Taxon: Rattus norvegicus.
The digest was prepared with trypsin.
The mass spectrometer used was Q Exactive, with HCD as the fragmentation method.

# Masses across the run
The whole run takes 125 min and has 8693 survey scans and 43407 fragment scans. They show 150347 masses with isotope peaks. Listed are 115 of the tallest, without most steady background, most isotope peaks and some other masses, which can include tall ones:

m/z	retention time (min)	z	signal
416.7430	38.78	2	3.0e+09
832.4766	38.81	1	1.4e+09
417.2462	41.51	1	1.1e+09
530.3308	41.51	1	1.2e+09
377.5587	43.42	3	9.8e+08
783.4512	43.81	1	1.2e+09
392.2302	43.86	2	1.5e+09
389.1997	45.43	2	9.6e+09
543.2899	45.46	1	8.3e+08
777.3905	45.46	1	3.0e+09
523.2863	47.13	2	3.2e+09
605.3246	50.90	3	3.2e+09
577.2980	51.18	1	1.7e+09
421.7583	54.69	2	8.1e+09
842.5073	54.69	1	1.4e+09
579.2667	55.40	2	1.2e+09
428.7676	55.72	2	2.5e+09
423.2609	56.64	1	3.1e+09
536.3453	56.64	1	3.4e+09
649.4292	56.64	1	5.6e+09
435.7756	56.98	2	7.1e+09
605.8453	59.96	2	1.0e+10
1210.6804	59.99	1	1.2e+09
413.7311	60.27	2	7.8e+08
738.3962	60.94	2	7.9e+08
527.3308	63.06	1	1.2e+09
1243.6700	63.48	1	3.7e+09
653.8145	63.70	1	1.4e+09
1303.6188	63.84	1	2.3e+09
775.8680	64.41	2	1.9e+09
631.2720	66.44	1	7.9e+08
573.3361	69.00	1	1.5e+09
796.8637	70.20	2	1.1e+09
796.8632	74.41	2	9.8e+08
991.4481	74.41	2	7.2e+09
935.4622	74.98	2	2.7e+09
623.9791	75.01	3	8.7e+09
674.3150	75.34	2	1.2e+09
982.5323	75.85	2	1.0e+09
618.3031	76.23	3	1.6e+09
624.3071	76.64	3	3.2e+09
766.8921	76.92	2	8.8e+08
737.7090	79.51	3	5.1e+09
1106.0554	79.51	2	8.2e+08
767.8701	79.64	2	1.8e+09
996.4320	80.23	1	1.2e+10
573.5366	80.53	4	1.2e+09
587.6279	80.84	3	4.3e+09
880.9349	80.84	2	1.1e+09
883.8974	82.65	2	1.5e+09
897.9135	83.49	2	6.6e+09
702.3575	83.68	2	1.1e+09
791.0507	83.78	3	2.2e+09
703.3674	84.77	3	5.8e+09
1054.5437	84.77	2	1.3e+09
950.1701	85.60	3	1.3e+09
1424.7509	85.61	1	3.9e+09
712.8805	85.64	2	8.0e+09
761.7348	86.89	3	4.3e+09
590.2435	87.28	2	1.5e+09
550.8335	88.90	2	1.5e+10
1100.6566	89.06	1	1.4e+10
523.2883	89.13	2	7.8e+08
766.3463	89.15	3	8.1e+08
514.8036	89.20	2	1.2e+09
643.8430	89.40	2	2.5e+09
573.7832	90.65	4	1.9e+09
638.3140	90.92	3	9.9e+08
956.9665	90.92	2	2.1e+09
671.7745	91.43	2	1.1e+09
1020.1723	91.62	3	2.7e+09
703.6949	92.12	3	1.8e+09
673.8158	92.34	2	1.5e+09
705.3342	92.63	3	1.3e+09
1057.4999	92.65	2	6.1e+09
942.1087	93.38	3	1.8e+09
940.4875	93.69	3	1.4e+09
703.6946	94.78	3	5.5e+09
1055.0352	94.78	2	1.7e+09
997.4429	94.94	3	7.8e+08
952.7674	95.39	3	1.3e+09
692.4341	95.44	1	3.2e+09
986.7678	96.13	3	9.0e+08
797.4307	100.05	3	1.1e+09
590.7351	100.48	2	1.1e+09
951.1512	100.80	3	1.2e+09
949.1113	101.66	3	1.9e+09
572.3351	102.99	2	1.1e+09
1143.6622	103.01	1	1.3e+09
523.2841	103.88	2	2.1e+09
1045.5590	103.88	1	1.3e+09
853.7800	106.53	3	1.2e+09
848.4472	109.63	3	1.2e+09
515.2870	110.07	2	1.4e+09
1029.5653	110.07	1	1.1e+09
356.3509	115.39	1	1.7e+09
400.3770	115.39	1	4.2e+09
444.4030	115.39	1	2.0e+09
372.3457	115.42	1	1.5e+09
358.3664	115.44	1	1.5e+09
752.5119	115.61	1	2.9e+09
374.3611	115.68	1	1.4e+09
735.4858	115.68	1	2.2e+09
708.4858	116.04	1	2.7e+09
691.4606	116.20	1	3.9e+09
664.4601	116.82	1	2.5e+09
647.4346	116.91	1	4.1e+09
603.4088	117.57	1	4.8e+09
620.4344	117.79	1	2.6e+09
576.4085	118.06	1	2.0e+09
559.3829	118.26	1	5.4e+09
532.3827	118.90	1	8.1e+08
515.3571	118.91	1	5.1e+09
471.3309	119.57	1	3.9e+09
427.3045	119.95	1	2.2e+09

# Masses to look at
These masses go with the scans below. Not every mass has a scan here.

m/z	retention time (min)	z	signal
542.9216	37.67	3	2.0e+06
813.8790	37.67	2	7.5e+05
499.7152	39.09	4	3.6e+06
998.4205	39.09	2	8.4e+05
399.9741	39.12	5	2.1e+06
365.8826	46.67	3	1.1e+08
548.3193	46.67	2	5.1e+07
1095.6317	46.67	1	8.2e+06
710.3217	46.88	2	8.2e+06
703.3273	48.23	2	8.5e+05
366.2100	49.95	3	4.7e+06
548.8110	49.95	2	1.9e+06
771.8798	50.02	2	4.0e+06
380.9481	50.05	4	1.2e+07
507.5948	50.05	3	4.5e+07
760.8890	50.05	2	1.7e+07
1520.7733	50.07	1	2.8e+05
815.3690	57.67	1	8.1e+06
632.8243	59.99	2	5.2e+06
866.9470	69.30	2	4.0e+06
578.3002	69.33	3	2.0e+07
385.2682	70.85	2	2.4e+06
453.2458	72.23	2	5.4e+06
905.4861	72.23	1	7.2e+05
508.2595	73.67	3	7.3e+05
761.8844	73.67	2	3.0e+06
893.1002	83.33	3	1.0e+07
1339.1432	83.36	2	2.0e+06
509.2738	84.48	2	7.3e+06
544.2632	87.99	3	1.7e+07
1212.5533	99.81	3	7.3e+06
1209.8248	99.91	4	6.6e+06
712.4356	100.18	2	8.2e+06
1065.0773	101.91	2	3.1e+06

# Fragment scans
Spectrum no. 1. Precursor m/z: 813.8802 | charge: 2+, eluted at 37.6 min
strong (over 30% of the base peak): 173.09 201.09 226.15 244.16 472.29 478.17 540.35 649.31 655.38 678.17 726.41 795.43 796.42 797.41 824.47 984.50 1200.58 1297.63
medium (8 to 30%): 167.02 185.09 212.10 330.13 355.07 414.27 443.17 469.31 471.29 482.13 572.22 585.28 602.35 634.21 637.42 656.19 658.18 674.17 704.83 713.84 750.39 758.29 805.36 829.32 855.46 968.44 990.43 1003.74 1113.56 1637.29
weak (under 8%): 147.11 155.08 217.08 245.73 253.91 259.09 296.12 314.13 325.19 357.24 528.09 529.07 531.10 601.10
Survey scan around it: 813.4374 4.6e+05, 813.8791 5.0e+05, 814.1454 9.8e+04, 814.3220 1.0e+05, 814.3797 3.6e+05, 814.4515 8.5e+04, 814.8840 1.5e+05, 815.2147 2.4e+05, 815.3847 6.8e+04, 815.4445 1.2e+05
Fragment annotation: 147.11: y1 | 244.16: y2 | 469.31: y4 | 540.35: y5 | 655.38: y6 | 726.41: y7 | 855.46: y8 | 984.50: y9 | 1113.56: y10 | 1200.58: y11 | 1297.63: y12 | 649.31: y12^2 | 713.84: y13^2 | 201.09: b2 | 330.13: b3 | 226.15: y2-18 | 704.83: y13-18^2 | 173.09: a2 | 805.36: p-17^2 | 185.09: PS internal | 217.08: SE internal | 259.09: EE internal | 443.17: EEPS internal
Peptide call: AEEPSEEEADAPKPK
Chance of being right: 0.99

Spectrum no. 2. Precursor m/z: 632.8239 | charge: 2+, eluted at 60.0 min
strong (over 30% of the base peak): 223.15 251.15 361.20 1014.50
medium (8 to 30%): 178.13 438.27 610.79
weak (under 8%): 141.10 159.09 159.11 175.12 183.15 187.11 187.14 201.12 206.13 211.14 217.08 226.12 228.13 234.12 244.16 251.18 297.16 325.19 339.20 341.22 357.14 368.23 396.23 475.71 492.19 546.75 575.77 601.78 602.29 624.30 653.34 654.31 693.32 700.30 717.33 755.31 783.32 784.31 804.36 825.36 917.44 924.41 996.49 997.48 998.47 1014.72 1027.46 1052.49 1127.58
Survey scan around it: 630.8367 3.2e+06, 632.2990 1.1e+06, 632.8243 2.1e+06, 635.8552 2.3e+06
Fragment annotation: 175.12: y1 | 361.20: y2 | 717.33: y6 | 804.36: y7 | 917.44: y8 | 1014.50: y9 | 1127.58: y10 | 251.15: b2 | 700.30: y6-17 | 996.49: y9-18 | 223.15: a2 | 183.15: IP-28 internal | 201.12: LS internal | 211.14: IP internal | 357.14: PGSD internal | 159.09: imm W
Peptide call: HIPLSPGSDWR
Chance of being right: 0.99

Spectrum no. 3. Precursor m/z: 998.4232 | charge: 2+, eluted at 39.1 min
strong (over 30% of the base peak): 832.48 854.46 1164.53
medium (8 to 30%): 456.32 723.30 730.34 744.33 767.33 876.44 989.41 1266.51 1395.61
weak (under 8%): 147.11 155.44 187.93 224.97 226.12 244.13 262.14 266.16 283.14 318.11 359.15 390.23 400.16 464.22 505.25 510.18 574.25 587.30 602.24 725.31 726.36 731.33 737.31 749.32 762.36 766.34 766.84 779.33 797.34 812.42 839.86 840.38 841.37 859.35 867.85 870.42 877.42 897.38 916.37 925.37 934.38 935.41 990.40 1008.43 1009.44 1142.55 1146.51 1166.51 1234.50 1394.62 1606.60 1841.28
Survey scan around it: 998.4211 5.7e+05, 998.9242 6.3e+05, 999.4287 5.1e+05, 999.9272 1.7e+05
Fragment annotation: 147.11: y1 | 262.14: y2 | 390.23: y3 | 505.25: y4 | 762.36: y6 | 1008.43: y8 | 1266.51: y10 | 1394.62: y11 | 766.34: y12^2 | 839.86: y13^2 | 897.38: y14^2 | 318.11: b3 | 602.24: b5 | 730.34: b6 | 1234.50: b10 | 1606.60: b13 | 867.85: b14^2 | 925.37: b15^2 | 244.13: y2-18 | 990.40: y8-18 | 841.37: b7-18 | 859.35: b14-17^2 | 916.37: b15-18^2 | 574.25: a5 | 989.41: p-18^2 | 359.15: DKD internal | 400.16: DFH internal | 766.84: y12^2 M+1
Peptide call: MADFHKEEMDEQDKDK
Chance of being right: 0.99

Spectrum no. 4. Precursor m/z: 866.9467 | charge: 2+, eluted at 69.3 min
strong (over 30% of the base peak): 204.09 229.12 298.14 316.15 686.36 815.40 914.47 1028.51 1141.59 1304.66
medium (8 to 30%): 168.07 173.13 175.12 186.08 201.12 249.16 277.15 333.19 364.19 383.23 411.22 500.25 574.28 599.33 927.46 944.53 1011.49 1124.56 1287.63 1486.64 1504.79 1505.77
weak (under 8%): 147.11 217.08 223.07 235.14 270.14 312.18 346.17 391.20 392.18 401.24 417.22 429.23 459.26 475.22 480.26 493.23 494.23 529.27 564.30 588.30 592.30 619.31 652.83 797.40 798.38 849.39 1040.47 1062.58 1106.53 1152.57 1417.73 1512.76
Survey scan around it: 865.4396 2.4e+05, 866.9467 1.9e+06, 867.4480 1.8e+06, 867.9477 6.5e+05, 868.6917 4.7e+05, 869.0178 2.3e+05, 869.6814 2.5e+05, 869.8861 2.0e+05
Fragment annotation: 175.12: y1 | 312.18: y2 | 500.25: y4 | 599.33: y5 | 686.36: y6 | 815.40: y7 | 914.47: y8 | 1028.51: y9 | 1141.59: y10 | 1304.66: y11 | 652.83: y11^2 | 1417.73: y12 | 229.12: b2 | 316.15: b3 | 429.23: b4 | 592.30: b5 | 797.40: y7-18 | 798.38: y7-17 | 1011.49: y9-17 | 1124.56: y10-17 | 1287.63: y11-17 | 298.14: b3-18 | 411.22: b4-18 | 574.28: b5-18 | 201.12: a2 | 401.24: a4 | 564.30: a5 | 217.08: ES internal | 249.16: IY-28 internal | 277.15: IY internal | 346.17: SIY-18 internal | 364.19: SIY internal | 391.20: YLN internal | 493.23: ESIY internal
Peptide call: VESIYLNVESVSTHR
Chance of being right: 0.99

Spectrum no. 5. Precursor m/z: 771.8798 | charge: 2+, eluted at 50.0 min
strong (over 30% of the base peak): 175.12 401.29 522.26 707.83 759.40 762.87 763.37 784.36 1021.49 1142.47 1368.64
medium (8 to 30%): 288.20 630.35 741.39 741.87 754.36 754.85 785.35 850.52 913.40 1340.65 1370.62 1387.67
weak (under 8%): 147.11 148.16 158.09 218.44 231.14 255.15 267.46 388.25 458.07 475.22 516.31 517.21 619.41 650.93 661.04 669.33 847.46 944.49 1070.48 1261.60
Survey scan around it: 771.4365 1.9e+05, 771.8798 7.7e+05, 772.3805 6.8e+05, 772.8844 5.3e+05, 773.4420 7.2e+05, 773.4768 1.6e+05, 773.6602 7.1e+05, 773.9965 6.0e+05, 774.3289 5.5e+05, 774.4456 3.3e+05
Fragment annotation: 175.12: y1 | 288.20: y2 | 401.29: y3 | 516.31: y4 | 630.35: y5 | 759.40: y6 | 1021.49: y8 | 707.83: y11^2 | 522.26: b4 | 669.33: b5 | 784.36: b6 | 913.40: b7 | 1142.47: b9 | 1368.64: b11 | 158.09: y1-17 | 741.39: y6-18 | 762.87: p-18^2 | 763.37: p-18^2 M+1
Peptide call: KKQDFDENDILR and a sodium ion in place of a proton (+21.982 Da), position not fixed by the fragments
Chance of being right: 0.90

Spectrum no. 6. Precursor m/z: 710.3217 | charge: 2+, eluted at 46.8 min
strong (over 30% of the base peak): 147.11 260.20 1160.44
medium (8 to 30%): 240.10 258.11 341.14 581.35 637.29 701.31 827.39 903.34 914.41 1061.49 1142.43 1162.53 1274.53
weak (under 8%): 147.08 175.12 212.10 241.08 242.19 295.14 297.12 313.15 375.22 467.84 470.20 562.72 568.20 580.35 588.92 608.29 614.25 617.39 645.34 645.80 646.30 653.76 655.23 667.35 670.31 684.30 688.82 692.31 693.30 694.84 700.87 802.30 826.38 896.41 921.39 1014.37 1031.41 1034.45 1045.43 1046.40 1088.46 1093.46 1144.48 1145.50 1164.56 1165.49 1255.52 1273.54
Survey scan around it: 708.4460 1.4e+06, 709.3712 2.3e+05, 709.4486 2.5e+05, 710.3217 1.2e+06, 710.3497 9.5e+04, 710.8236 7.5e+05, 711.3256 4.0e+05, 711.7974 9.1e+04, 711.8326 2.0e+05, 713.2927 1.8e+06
Fragment annotation: -
Peptide call: unknown

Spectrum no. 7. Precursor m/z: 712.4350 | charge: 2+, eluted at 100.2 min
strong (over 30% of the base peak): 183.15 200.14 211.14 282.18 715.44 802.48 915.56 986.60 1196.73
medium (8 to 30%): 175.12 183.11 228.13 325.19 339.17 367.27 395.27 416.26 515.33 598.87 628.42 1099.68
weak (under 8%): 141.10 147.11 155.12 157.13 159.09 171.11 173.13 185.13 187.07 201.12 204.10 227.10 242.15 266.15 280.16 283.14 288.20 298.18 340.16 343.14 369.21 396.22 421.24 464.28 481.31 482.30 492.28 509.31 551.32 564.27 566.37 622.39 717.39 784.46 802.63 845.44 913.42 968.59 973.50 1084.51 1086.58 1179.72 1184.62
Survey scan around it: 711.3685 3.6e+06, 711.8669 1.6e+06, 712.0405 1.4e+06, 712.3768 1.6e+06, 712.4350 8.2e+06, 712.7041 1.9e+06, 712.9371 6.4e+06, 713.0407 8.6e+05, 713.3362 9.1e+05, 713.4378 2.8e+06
Fragment annotation: 175.12: y1 | 288.20: y2 | 416.26: y3 | 515.33: y4 | 628.42: y5 | 715.44: y6 | 802.48: y7 | 915.56: y8 | 986.60: y9 | 1099.68: y10 | 1196.73: y11 | 598.87: y11^2 | 228.13: b2 | 325.19: b3 | 509.31: b5 | 622.39: b6 | 784.46: y7-18 | 968.59: y9-18 | 1179.72: y11-17 | 421.24: b4-17 | 492.28: b5-17 | 200.14: a2 | 481.31: a5 | 157.13: LA-28 internal | 173.13: LS-28 internal | 183.11: LS-18 internal | 183.15: LP-28 internal | 185.13: LA internal | 201.12: LS internal | 211.14: LP internal | 242.15: QL internal | 282.18: PLA internal | 395.27: LPLA internal | 482.30: PLALS internal
Peptide call: NLPLALSSLVQLR
Chance of being right: 0.99

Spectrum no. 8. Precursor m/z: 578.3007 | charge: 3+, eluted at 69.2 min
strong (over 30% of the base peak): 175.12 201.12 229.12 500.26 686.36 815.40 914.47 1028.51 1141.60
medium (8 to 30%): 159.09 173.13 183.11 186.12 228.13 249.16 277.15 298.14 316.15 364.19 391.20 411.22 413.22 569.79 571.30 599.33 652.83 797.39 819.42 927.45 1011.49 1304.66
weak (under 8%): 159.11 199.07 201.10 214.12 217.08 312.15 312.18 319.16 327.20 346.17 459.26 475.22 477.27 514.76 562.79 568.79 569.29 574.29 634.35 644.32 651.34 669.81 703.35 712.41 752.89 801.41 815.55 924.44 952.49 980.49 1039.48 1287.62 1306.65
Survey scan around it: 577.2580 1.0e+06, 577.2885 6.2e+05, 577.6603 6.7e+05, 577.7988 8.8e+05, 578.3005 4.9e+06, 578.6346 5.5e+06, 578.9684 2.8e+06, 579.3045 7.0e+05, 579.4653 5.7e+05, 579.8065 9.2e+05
The same neutral mass as scan 4, in a different charge state and at about the same time. Shared peaks include that scan's y5, y6, y7, y8, y9, y10, y11 and y11^2.
Fragment annotation: 175.12: y1 | 312.18: y2 | 413.22: y3 | 500.26: y4 | 599.33: y5 | 686.36: y6 | 815.40: y7 | 914.47: y8 | 1028.51: y9 | 514.76: y9^2 | 1141.60: y10 | 571.30: y10^2 | 1304.66: y11 | 652.83: y11^2 | 752.89: y13^2 | 229.12: b2 | 316.15: b3 | 819.42: b7 | 797.39: y7-18 | 1011.49: y9-17 | 644.32: y11-17^2 | 298.14: b3-18 | 411.22: b4-18 | 574.29: b5-18 | 801.41: b7-18 | 201.12: a2 | 186.12: NV-28 internal | 199.07: ES-18 internal | 214.12: NV internal | 217.08: ES internal | 228.13: LN internal | 249.16: IY-28 internal | 277.15: IY internal | 327.20: LNV internal | 346.17: SIY-18 internal | 364.19: SIY internal | 391.20: YLN internal
Peptide call: VESIYLNVESVSTHR
Chance of being right: 0.99

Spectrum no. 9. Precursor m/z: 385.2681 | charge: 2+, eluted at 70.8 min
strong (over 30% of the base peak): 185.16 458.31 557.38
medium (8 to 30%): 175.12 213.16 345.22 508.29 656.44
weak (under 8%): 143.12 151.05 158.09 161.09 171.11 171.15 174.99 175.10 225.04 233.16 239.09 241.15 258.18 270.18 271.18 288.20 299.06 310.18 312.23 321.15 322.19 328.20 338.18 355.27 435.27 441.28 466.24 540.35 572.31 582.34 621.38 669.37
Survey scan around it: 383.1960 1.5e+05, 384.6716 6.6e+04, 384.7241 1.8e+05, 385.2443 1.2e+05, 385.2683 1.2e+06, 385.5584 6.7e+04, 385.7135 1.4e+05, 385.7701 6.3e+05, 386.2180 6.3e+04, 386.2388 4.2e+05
Fragment annotation: 175.12: y1 | 288.20: y2 | 345.22: y3 | 458.31: y4 | 557.38: y5 | 656.44: y6 | 213.16: b2 | 312.23: b3 | 158.09: y1-17 | 271.18: y2-17 | 328.20: y3-17 | 441.28: y4-17 | 540.35: y5-17 | 185.16: a2 | 143.12: LG-28 internal | 171.11: LG internal | 270.18: VLG internal
Peptide call: LVVLGIR
Chance of being right: 0.90

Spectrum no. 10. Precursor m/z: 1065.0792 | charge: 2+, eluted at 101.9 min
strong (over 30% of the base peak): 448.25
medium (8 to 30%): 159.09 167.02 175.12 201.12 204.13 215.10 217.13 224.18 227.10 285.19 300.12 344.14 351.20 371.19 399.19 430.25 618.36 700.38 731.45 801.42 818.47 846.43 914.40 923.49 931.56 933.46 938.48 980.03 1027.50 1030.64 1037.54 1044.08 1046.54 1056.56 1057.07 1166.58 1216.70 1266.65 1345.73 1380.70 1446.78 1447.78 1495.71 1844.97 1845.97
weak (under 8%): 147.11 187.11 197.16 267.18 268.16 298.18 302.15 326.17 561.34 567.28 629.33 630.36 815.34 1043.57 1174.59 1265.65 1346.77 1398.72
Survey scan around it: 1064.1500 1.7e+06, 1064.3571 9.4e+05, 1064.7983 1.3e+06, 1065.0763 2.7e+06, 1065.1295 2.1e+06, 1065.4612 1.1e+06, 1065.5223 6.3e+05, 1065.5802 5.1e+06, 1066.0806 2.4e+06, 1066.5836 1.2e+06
Fragment annotation: 147.11: y1 | 204.13: y2 | 351.20: y3 | 448.25: y4 | 561.34: y5 | 618.36: y6 | 731.45: y7 | 818.47: y8 | 931.56: y9 | 1216.70: y12 | 1345.73: y13 | 1446.78: y14 | 1844.97: y18 | 285.19: b2 | 1398.72: b13 | 187.11: y2-17 | 430.25: y4-18 | 267.18: b2-18 | 268.16: b2-17 | 567.28: b5-17 | 1380.70: b13-18 | 1056.56: p-17^2 | 201.12: VT internal | 215.10: DV internal | 298.18: LPS internal | 300.12: PSD internal | 302.15: PFG internal | 399.19: PSDV internal | 1057.07: p-17^2 M+1 | 1447.78: y14 M+1 | 1845.97: y18 M+1
Peptide call: (+43.01)-KLPSDVTEGEVISLGLPFGK
Chance of being right: 0.90

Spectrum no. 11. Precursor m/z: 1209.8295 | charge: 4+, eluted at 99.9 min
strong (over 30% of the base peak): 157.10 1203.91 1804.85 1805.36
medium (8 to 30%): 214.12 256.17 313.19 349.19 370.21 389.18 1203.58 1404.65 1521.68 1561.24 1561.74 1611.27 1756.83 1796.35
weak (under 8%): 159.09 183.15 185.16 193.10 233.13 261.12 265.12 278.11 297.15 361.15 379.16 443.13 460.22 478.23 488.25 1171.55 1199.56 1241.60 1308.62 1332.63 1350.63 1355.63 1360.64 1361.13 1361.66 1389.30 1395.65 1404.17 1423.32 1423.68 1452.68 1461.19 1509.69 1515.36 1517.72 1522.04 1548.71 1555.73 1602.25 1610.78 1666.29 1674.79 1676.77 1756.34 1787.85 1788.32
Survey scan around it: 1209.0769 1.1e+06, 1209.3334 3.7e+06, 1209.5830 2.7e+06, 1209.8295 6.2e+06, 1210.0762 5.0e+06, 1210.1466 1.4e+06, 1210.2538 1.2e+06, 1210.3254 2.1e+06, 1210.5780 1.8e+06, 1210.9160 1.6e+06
Fragment annotation: -
Peptide call: no confident match

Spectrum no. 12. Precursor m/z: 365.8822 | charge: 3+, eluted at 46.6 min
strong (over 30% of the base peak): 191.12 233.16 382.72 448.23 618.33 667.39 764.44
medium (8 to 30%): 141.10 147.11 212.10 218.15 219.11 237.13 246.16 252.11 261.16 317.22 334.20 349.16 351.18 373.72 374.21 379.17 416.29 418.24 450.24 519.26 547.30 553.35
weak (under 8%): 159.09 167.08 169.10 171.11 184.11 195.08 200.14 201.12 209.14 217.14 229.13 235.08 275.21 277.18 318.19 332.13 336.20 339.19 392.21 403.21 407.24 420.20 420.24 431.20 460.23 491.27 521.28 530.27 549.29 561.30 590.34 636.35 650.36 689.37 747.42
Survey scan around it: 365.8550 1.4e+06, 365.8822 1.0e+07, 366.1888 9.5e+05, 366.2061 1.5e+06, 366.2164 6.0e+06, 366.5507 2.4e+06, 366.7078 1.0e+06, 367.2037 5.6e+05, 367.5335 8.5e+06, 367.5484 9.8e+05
Fragment annotation: 147.11: y1 | 218.15: y2 | 317.22: y3 | 416.29: y4 | 553.35: y5 | 277.18: y5^2 | 667.39: y6 | 334.20: y6^2 | 764.44: y7 | 382.72: y7^2 | 418.24: y8^2 | 261.16: b2 | 200.14: y2-18 | 201.12: y2-17 | 650.36: y6-17 | 747.42: y7-17 | 374.21: y7-17^2 | 233.16: a2 | 141.10: AP-28 internal | 169.10: AP internal | 171.11: VA internal | 184.11: PN-28 internal | 191.12: FA-28 internal | 209.14: HV-28 internal | 212.10: PN internal | 219.11: FA internal | 237.13: HV internal | 252.11: NH internal | 336.20: HVV internal | 349.16: PNH internal | 351.18: NHV internal | 407.24: HVVA internal | 420.20: APNH internal | 448.23: PNHV internal | 450.24: NHVV internal | 547.30: PNHVV internal
Peptide call: IFAPNHVVAK
Chance of being right: 0.99

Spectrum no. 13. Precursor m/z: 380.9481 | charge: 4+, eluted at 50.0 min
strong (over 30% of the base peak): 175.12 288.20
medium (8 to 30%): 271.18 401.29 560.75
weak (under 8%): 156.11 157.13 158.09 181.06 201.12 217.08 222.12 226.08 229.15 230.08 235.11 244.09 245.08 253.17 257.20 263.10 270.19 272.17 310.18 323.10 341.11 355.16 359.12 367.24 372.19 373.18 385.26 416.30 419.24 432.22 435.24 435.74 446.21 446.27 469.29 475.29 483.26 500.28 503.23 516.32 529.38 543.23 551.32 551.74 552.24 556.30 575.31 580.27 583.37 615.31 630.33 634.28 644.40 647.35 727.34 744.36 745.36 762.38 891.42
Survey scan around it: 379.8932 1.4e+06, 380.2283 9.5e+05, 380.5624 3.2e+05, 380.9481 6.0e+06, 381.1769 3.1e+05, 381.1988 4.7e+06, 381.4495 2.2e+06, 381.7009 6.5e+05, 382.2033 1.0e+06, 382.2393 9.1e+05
Relative to scan 5, the neutral mass is about 21.98 Da lighter. Recurring here: scan 5's y1, y2, y3 and y4. Shifted by that mass: scan 5's b4 to 500.28, b5 to 647.35, b6 to 762.38, b7 to 891.42.
Fragment annotation: 175.12: y1 | 288.20: y2 | 401.29: y3 | 516.32: y4 | 257.20: b2 | 385.26: b3 | 500.28: b4 | 647.35: b5 | 762.38: b6 | 891.42: b7 | 446.21: b7^2 | 503.23: b8^2 | 560.75: b9^2 | 158.09: y1-17 | 270.19: y2-18 | 271.18: y2-17 | 367.24: b3-18 | 483.26: b4-17 | 551.74: b9-18^2 | 552.24: b9-17^2 | 217.08: DE-28 internal | 230.08: ND internal | 235.11: DF-28 internal | 244.09: QD internal | 245.08: DE internal | 263.10: DF internal | 341.11: DEN-18 internal | 359.12: DEN internal | 372.19: KQD internal
Peptide call: KKQDFDENDILR
Chance of being right: 0.99

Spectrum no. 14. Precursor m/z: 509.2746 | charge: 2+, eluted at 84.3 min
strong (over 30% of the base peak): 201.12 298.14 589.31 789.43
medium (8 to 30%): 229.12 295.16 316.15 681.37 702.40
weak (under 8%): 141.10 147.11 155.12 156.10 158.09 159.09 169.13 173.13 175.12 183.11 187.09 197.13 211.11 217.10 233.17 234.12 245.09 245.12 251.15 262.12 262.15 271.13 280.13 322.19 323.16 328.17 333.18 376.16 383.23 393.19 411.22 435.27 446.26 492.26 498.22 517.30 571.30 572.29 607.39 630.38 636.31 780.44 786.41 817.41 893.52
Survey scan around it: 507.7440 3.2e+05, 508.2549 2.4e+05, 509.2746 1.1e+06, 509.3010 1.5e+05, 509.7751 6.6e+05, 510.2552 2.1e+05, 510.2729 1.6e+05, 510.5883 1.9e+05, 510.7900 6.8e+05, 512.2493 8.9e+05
Fragment annotation: 175.12: y1 | 262.15: y2 | 393.19: y3 | 492.26: y4 | 589.31: y5 | 295.16: y5^2 | 702.40: y6 | 789.43: y7 | 229.12: b2 | 316.15: b3 | 158.09: y1-17 | 245.12: y2-17 | 376.16: y3-17 | 571.30: y5-18 | 572.29: y5-17 | 211.11: b2-18 | 298.14: b3-18 | 411.22: b4-18 | 201.12: a2 | 169.13: PV-28 internal | 197.13: PV internal | 328.17: PVM internal
Peptide call: DLSLPVMSR
Chance of being right: 0.99

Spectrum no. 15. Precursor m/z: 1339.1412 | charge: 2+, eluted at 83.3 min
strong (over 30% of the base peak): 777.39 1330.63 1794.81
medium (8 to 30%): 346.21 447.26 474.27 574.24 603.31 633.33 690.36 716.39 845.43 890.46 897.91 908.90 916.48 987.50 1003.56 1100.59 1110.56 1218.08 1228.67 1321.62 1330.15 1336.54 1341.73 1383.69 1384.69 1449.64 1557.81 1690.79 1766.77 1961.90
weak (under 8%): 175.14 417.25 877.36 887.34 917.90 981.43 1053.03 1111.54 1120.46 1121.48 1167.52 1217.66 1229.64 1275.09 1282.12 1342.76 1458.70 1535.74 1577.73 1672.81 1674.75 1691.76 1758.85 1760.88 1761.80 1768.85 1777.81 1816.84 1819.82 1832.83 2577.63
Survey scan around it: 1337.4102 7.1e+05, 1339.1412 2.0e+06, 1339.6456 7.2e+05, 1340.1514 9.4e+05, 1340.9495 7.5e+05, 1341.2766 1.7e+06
Fragment annotation: 346.21: y4 | 417.25: y5 | 474.27: y6 | 603.31: y7 | 716.39: y8 | 845.43: y9 | 916.48: y10 | 987.50: y11 | 1100.59: y12 | 1228.67: y14 | 1341.73: y15 | 1557.81: y17 | 1672.81: y18 | 1218.08: y25^2 | 1282.12: y26^2 | 574.24: b5 | 1120.46: b10 | 1336.54: b12 | 1449.64: b13 | 1690.79: b16 | 1761.80: b17 | 1832.83: b18 | 1961.90: b19 | 981.43: b19^2 | 1330.15: p-18^2 | 1330.63: p-17^2 | 1121.48: b10 M+1
Peptide call: NKSEDSTKDDTDLGALAAEIEGAGAAK
Chance of being right: 0.99

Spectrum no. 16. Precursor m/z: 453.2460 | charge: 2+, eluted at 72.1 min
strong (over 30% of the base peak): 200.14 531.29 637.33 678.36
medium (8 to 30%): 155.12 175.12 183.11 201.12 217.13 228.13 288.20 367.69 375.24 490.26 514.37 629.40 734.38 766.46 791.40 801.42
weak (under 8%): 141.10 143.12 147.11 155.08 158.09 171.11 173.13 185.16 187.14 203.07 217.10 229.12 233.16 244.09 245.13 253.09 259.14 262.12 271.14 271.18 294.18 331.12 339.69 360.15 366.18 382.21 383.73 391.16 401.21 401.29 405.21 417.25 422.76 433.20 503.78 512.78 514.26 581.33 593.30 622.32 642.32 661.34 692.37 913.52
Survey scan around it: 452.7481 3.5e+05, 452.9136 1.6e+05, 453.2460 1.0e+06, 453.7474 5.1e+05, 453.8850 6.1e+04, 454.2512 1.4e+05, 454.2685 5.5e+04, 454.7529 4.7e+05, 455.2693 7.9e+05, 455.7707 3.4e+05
Fragment annotation: 175.12: y1 | 288.20: y2 | 417.25: y3 | 531.29: y4 | 678.36: y5 | 228.13: b2 | 158.09: y1-17 | 271.18: y2-17 | 514.26: y4-17 | 661.34: y5-17 | 200.14: a2 | 244.09: NE internal | 262.12: FN internal | 391.16: FNE internal
Peptide call: NLFNELR
Chance of being right: 0.85

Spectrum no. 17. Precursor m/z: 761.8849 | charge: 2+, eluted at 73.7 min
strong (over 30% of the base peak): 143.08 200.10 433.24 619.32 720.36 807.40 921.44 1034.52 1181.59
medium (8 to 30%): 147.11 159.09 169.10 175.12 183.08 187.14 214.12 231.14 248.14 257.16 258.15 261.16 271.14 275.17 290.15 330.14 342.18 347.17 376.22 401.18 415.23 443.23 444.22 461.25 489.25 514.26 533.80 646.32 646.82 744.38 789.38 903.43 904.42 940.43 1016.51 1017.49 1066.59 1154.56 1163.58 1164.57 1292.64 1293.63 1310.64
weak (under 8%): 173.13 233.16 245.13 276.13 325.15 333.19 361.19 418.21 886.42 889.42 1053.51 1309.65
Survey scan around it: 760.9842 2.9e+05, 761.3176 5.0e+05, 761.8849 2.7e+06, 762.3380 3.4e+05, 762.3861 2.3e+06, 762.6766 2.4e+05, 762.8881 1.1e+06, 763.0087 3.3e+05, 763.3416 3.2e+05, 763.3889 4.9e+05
Fragment annotation: 147.11: y1 | 275.17: y2 | 376.22: y3 | 433.24: y4 | 619.32: y5 | 720.36: y6 | 807.40: y7 | 921.44: y8 | 1034.52: y9 | 1181.59: y10 | 1309.65: y11 | 143.08: b2 | 214.12: b3 | 342.18: b4 | 489.25: b5 | 257.16: y2-18 | 258.15: y2-17 | 415.23: y4-18 | 903.43: y8-18 | 904.42: y8-17 | 1016.51: y9-18 | 1017.49: y9-17 | 1163.58: y10-18 | 1164.57: y10-17 | 646.32: y11-18^2 | 325.15: b4-17 | 461.25: a5 | 200.10: AQ internal | 233.16: FL-28 internal | 248.14: QF-28 internal | 261.16: FL internal | 271.14: AAQ internal | 276.13: QF internal | 347.17: AQF internal | 418.21: AAQF internal | 159.09: imm W | 646.82: y11-18^2 M+1
Peptide call: AAAQFLNSTWGTQK
Chance of being right: 0.99

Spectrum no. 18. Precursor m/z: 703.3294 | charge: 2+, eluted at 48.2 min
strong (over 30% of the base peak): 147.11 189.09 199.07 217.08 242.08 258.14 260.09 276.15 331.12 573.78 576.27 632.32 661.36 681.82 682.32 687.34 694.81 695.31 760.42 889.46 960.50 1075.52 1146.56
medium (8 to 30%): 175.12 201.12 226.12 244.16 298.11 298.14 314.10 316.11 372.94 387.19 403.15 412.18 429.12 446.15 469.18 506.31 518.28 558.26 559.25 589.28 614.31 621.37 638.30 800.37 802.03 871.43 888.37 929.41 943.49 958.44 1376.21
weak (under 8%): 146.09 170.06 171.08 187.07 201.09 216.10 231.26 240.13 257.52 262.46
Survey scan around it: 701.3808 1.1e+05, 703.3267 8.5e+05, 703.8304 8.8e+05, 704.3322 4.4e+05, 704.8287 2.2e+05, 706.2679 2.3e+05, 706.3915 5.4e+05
Fragment annotation: 147.11: y1 | 276.15: y2 | 518.28: y4 | 632.32: y5 | 760.42: y6 | 889.46: y7 | 960.50: y8 | 1075.52: y9 | 1146.56: y10 | 573.78: y10^2 | 638.30: y11^2 | 260.09: b2 | 331.12: b3 | 446.15: b4 | 888.37: b8 | 258.14: y2-18 | 387.19: y3-18 | 614.31: y5-18 | 242.08: b2-18 | 694.81: p-17^2 | 187.07: AD internal | 201.09: EA internal | 298.11: EAD-18 internal | 316.11: EAD internal | 695.31: p-17^2 M+1
Peptide call: (+43.01)-SEADAEKNLEEK
Chance of being right: 0.90

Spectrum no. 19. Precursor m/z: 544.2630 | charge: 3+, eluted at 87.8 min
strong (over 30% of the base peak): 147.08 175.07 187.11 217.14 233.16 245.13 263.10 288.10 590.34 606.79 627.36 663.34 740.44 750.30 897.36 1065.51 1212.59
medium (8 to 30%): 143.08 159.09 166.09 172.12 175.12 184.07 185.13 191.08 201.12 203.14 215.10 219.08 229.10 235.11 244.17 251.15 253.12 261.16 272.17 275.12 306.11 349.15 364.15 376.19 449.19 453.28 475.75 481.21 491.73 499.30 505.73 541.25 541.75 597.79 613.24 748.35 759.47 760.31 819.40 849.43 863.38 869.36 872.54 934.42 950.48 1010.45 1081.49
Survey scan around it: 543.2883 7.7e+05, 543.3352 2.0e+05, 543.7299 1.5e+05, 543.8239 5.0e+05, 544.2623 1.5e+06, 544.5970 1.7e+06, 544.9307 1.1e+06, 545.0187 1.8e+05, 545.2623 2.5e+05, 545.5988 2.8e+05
Fragment annotation: 203.14: y2 | 453.28: y4 | 590.34: y5 | 849.43: y7 | 950.48: y8 | 475.75: y8^2 | 1065.51: y9 | 1212.59: y10 | 606.79: y10^2 | 663.34: y11^2 | 175.07: b2 | 306.11: b3 | 185.13: y2-18 | 597.79: y10-18^2 | 288.10: b3-18 | 147.08: a2 | 364.15: FDT internal | 376.19: LFD internal
Peptide call: SSMLFDTMQHHLAL
Chance of being right: 0.99

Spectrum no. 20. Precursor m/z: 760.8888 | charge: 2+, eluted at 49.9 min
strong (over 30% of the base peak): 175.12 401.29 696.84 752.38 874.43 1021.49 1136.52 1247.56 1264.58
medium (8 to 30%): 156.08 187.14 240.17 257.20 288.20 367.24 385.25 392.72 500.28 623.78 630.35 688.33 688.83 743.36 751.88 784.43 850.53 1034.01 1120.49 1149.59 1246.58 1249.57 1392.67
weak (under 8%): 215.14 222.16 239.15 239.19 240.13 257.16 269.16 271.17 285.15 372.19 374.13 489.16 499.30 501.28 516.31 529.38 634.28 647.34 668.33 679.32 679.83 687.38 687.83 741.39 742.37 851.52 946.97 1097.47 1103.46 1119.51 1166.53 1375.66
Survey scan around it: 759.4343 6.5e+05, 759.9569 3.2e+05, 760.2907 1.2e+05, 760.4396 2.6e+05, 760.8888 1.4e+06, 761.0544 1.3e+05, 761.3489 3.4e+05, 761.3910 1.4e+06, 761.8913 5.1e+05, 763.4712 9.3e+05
Same neutral mass as scan 13, at another charge and at about the same time. Recurring here: that scan's b2, b3, b4, y1, y2, y3 and y4.
Fragment annotation: 175.12: y1 | 288.20: y2 | 401.29: y3 | 516.31: y4 | 630.35: y5 | 874.43: y7 | 1021.49: y8 | 1136.52: y9 | 1264.58: y10 | 1392.67: y11 | 696.84: y11^2 | 257.20: b2 | 385.25: b3 | 500.28: b4 | 1120.49: b9 | 271.17: y2-17 | 741.39: y6-18 | 742.37: y6-17 | 1246.58: y10-18 | 1247.56: y10-17 | 623.78: y10-18^2 | 687.83: y11-18^2 | 688.33: y11-17^2 | 239.19: b2-18 | 240.17: b2-17 | 367.24: b3-18 | 1103.46: b9-17 | 751.88: p-18^2 | 752.38: p-17^2 | 372.19: KQD internal | 688.83: y11-17^2 M+1
Peptide call: KKQDFDENDILR
Chance of being right: 0.99

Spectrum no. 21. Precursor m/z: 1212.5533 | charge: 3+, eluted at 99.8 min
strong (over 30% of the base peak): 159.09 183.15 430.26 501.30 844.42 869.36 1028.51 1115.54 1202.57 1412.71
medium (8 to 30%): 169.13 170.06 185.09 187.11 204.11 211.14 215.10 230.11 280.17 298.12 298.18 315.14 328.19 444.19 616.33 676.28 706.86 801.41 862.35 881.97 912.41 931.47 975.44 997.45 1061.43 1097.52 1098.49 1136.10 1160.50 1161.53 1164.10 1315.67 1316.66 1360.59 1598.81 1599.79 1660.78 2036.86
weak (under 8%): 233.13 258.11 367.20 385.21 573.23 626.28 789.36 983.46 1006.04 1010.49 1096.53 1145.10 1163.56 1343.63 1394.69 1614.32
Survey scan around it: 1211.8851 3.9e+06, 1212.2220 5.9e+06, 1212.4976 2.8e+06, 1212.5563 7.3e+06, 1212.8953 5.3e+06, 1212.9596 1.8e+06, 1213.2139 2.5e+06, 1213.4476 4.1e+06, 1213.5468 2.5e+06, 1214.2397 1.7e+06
Fragment annotation: 430.26: y4 | 501.30: y5 | 616.33: y6 | 844.42: y8 | 931.47: y9 | 1028.51: y10 | 1115.54: y11 | 1202.57: y12 | 1315.67: y13 | 1412.71: y14 | 706.86: y14^2 | 1598.81: y15 | 1343.63: y24^2 | 315.14: b2 | 444.19: b3 | 573.23: b4 | 1061.43: b8 | 1360.59: b10 | 1010.49: y10-18 | 1097.52: y11-18 | 1098.49: y11-17 | 1394.69: y14-18 | 298.12: b2-17 | 183.15: PL-28 internal | 185.09: SP internal | 187.11: SV internal | 211.14: PL internal | 230.11: QE-28 internal | 258.11: QE internal | 280.17: PLS-18 internal | 298.18: PLS internal | 385.21: PLSS internal | 159.09: imm W
Peptide call: WQEEMDEIWLKDESTDWPLSSPSPMDAPSVK via the M+2 peak
Chance of being right: 0.99

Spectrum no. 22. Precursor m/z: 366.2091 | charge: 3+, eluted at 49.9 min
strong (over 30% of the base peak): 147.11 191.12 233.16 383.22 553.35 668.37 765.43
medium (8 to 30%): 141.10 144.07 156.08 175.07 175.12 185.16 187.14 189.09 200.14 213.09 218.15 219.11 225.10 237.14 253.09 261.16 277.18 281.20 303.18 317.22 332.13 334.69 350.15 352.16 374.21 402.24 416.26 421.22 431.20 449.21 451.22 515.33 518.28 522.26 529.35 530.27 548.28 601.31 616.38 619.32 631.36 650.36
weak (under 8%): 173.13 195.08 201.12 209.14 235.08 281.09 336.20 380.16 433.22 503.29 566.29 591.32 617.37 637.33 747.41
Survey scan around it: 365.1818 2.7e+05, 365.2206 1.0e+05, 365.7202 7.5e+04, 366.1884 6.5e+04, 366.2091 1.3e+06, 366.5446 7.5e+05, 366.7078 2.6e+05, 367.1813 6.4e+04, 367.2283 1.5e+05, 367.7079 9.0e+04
Relative to scan 12, the neutral mass is about 0.98 Da heavier. The peaks in common include scan 12's b2, y1, y2, y3, y5 and y5^2. Moved by the same mass, divided by the ion's charge: scan 12's y6 to 668.37, y6^2 to 334.69, y7 to 765.43, y7^2 to 383.22.
Fragment annotation: 147.11: y1 | 218.15: y2 | 317.22: y3 | 553.35: y5 | 277.18: y5^2 | 668.37: y6 | 334.69: y6^2 | 765.43: y7 | 383.22: y7^2 | 261.16: b2 | 200.14: y2-18 | 201.12: y2-17 | 233.16: a2 | 191.12: FA-28 internal | 209.14: HV-28 internal | 213.09: PN(+0.98) internal | 219.11: FA internal | 225.10: N(+0.98)H-28 internal | 237.14: HV internal | 253.09: N(+0.98)H internal | 336.20: HVV internal | 350.15: PN(+0.98)H internal | 352.16: N(+0.98)HV internal | 449.21: PN(+0.98)HV internal | 548.28: PN(+0.98)HVV internal | 619.32: PN(+0.98)HVVA internal
Peptide call: IFAPN(+0.98)HVVAK
Chance of being right: 0.99

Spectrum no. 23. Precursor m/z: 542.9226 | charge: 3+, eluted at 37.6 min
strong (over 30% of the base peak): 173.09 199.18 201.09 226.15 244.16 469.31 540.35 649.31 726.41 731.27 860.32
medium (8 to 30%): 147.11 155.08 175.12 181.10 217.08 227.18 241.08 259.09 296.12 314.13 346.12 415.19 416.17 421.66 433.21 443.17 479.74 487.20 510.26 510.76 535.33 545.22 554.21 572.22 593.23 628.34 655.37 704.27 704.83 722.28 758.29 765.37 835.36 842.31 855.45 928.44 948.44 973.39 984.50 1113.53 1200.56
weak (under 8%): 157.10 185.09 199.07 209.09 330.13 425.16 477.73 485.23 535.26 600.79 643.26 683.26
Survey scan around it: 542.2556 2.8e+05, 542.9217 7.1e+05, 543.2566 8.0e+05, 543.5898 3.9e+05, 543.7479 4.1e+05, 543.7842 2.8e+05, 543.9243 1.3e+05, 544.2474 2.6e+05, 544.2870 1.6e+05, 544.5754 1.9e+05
Same neutral mass as scan 1, at another charge and at about the same time. The peaks in common include scan 1's y4, y5, y6, y7, y8, y9, y11 and y12^2.
Fragment annotation: 147.11: y1 | 244.16: y2 | 469.31: y4 | 540.35: y5 | 655.37: y6 | 726.41: y7 | 855.45: y8 | 984.50: y9 | 1113.53: y10 | 1200.56: y11 | 600.79: y11^2 | 649.31: y12^2 | 433.21: y12^3 | 201.09: b2 | 330.13: b3 | 643.26: b6 | 226.15: y2-18 | 704.83: y13-18^2 | 173.09: a2 | 157.10: PS-28 internal | 185.09: PS internal | 199.07: SE-18 internal | 217.08: SE internal | 241.08: EE-18 internal | 259.09: EE internal | 296.12: EPS-18 internal | 314.13: EPS internal | 346.12: SEE internal | 443.17: EEPS internal | 572.22: PSEEE internal
Peptide call: AEEPSEEEADAPKPK
Chance of being right: 0.99

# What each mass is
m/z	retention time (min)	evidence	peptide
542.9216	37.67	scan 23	AEEPSEEEADAPKPK
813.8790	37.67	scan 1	AEEPSEEEADAPKPK
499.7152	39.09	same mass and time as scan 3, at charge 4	MADFHKEEMDEQDKDK
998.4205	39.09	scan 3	MADFHKEEMDEQDKDK
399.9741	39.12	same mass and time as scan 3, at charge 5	MADFHKEEMDEQDKDK
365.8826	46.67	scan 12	IFAPNHVVAK
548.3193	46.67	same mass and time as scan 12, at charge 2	IFAPNHVVAK
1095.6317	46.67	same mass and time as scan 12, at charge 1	IFAPNHVVAK
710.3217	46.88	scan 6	no label
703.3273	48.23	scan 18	(+43.01)-SEADAEKNLEEK
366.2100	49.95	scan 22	IFAPN(+0.98)HVVAK
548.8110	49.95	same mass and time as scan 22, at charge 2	IFAPN(+0.98)HVVAK
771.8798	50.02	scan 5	KKQDFDENDILR + a sodium ion in place of a proton (+21.982 Da) (site open)
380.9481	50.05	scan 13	KKQDFDENDILR
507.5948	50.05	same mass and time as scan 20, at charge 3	KKQDFDENDILR
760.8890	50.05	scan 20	KKQDFDENDILR
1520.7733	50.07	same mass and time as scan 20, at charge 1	KKQDFDENDILR
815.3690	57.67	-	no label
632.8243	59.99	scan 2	HIPLSPGSDWR
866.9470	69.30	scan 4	VESIYLNVESVSTHR
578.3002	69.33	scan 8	VESIYLNVESVSTHR
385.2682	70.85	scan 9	LVVLGIR
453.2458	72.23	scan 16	NLFNELR
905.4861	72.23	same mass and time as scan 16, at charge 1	NLFNELR
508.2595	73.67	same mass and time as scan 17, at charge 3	AAAQFLNSTWGTQK
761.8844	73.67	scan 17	AAAQFLNSTWGTQK
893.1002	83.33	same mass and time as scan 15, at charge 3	NKSEDSTKDDTDLGALAAEIEGAGAAK
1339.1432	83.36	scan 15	NKSEDSTKDDTDLGALAAEIEGAGAAK
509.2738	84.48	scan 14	DLSLPVMSR
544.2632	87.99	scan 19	SSMLFDTMQHHLAL
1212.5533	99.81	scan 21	WQEEMDEIWLKDESTDWPLSSPSPMDAPSVK via the M+2 peak
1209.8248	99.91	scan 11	no label
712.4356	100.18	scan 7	NLPLALSSLVQLR
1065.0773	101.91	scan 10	(+43.01)-KLPSDVTEGEVISLGLPFGK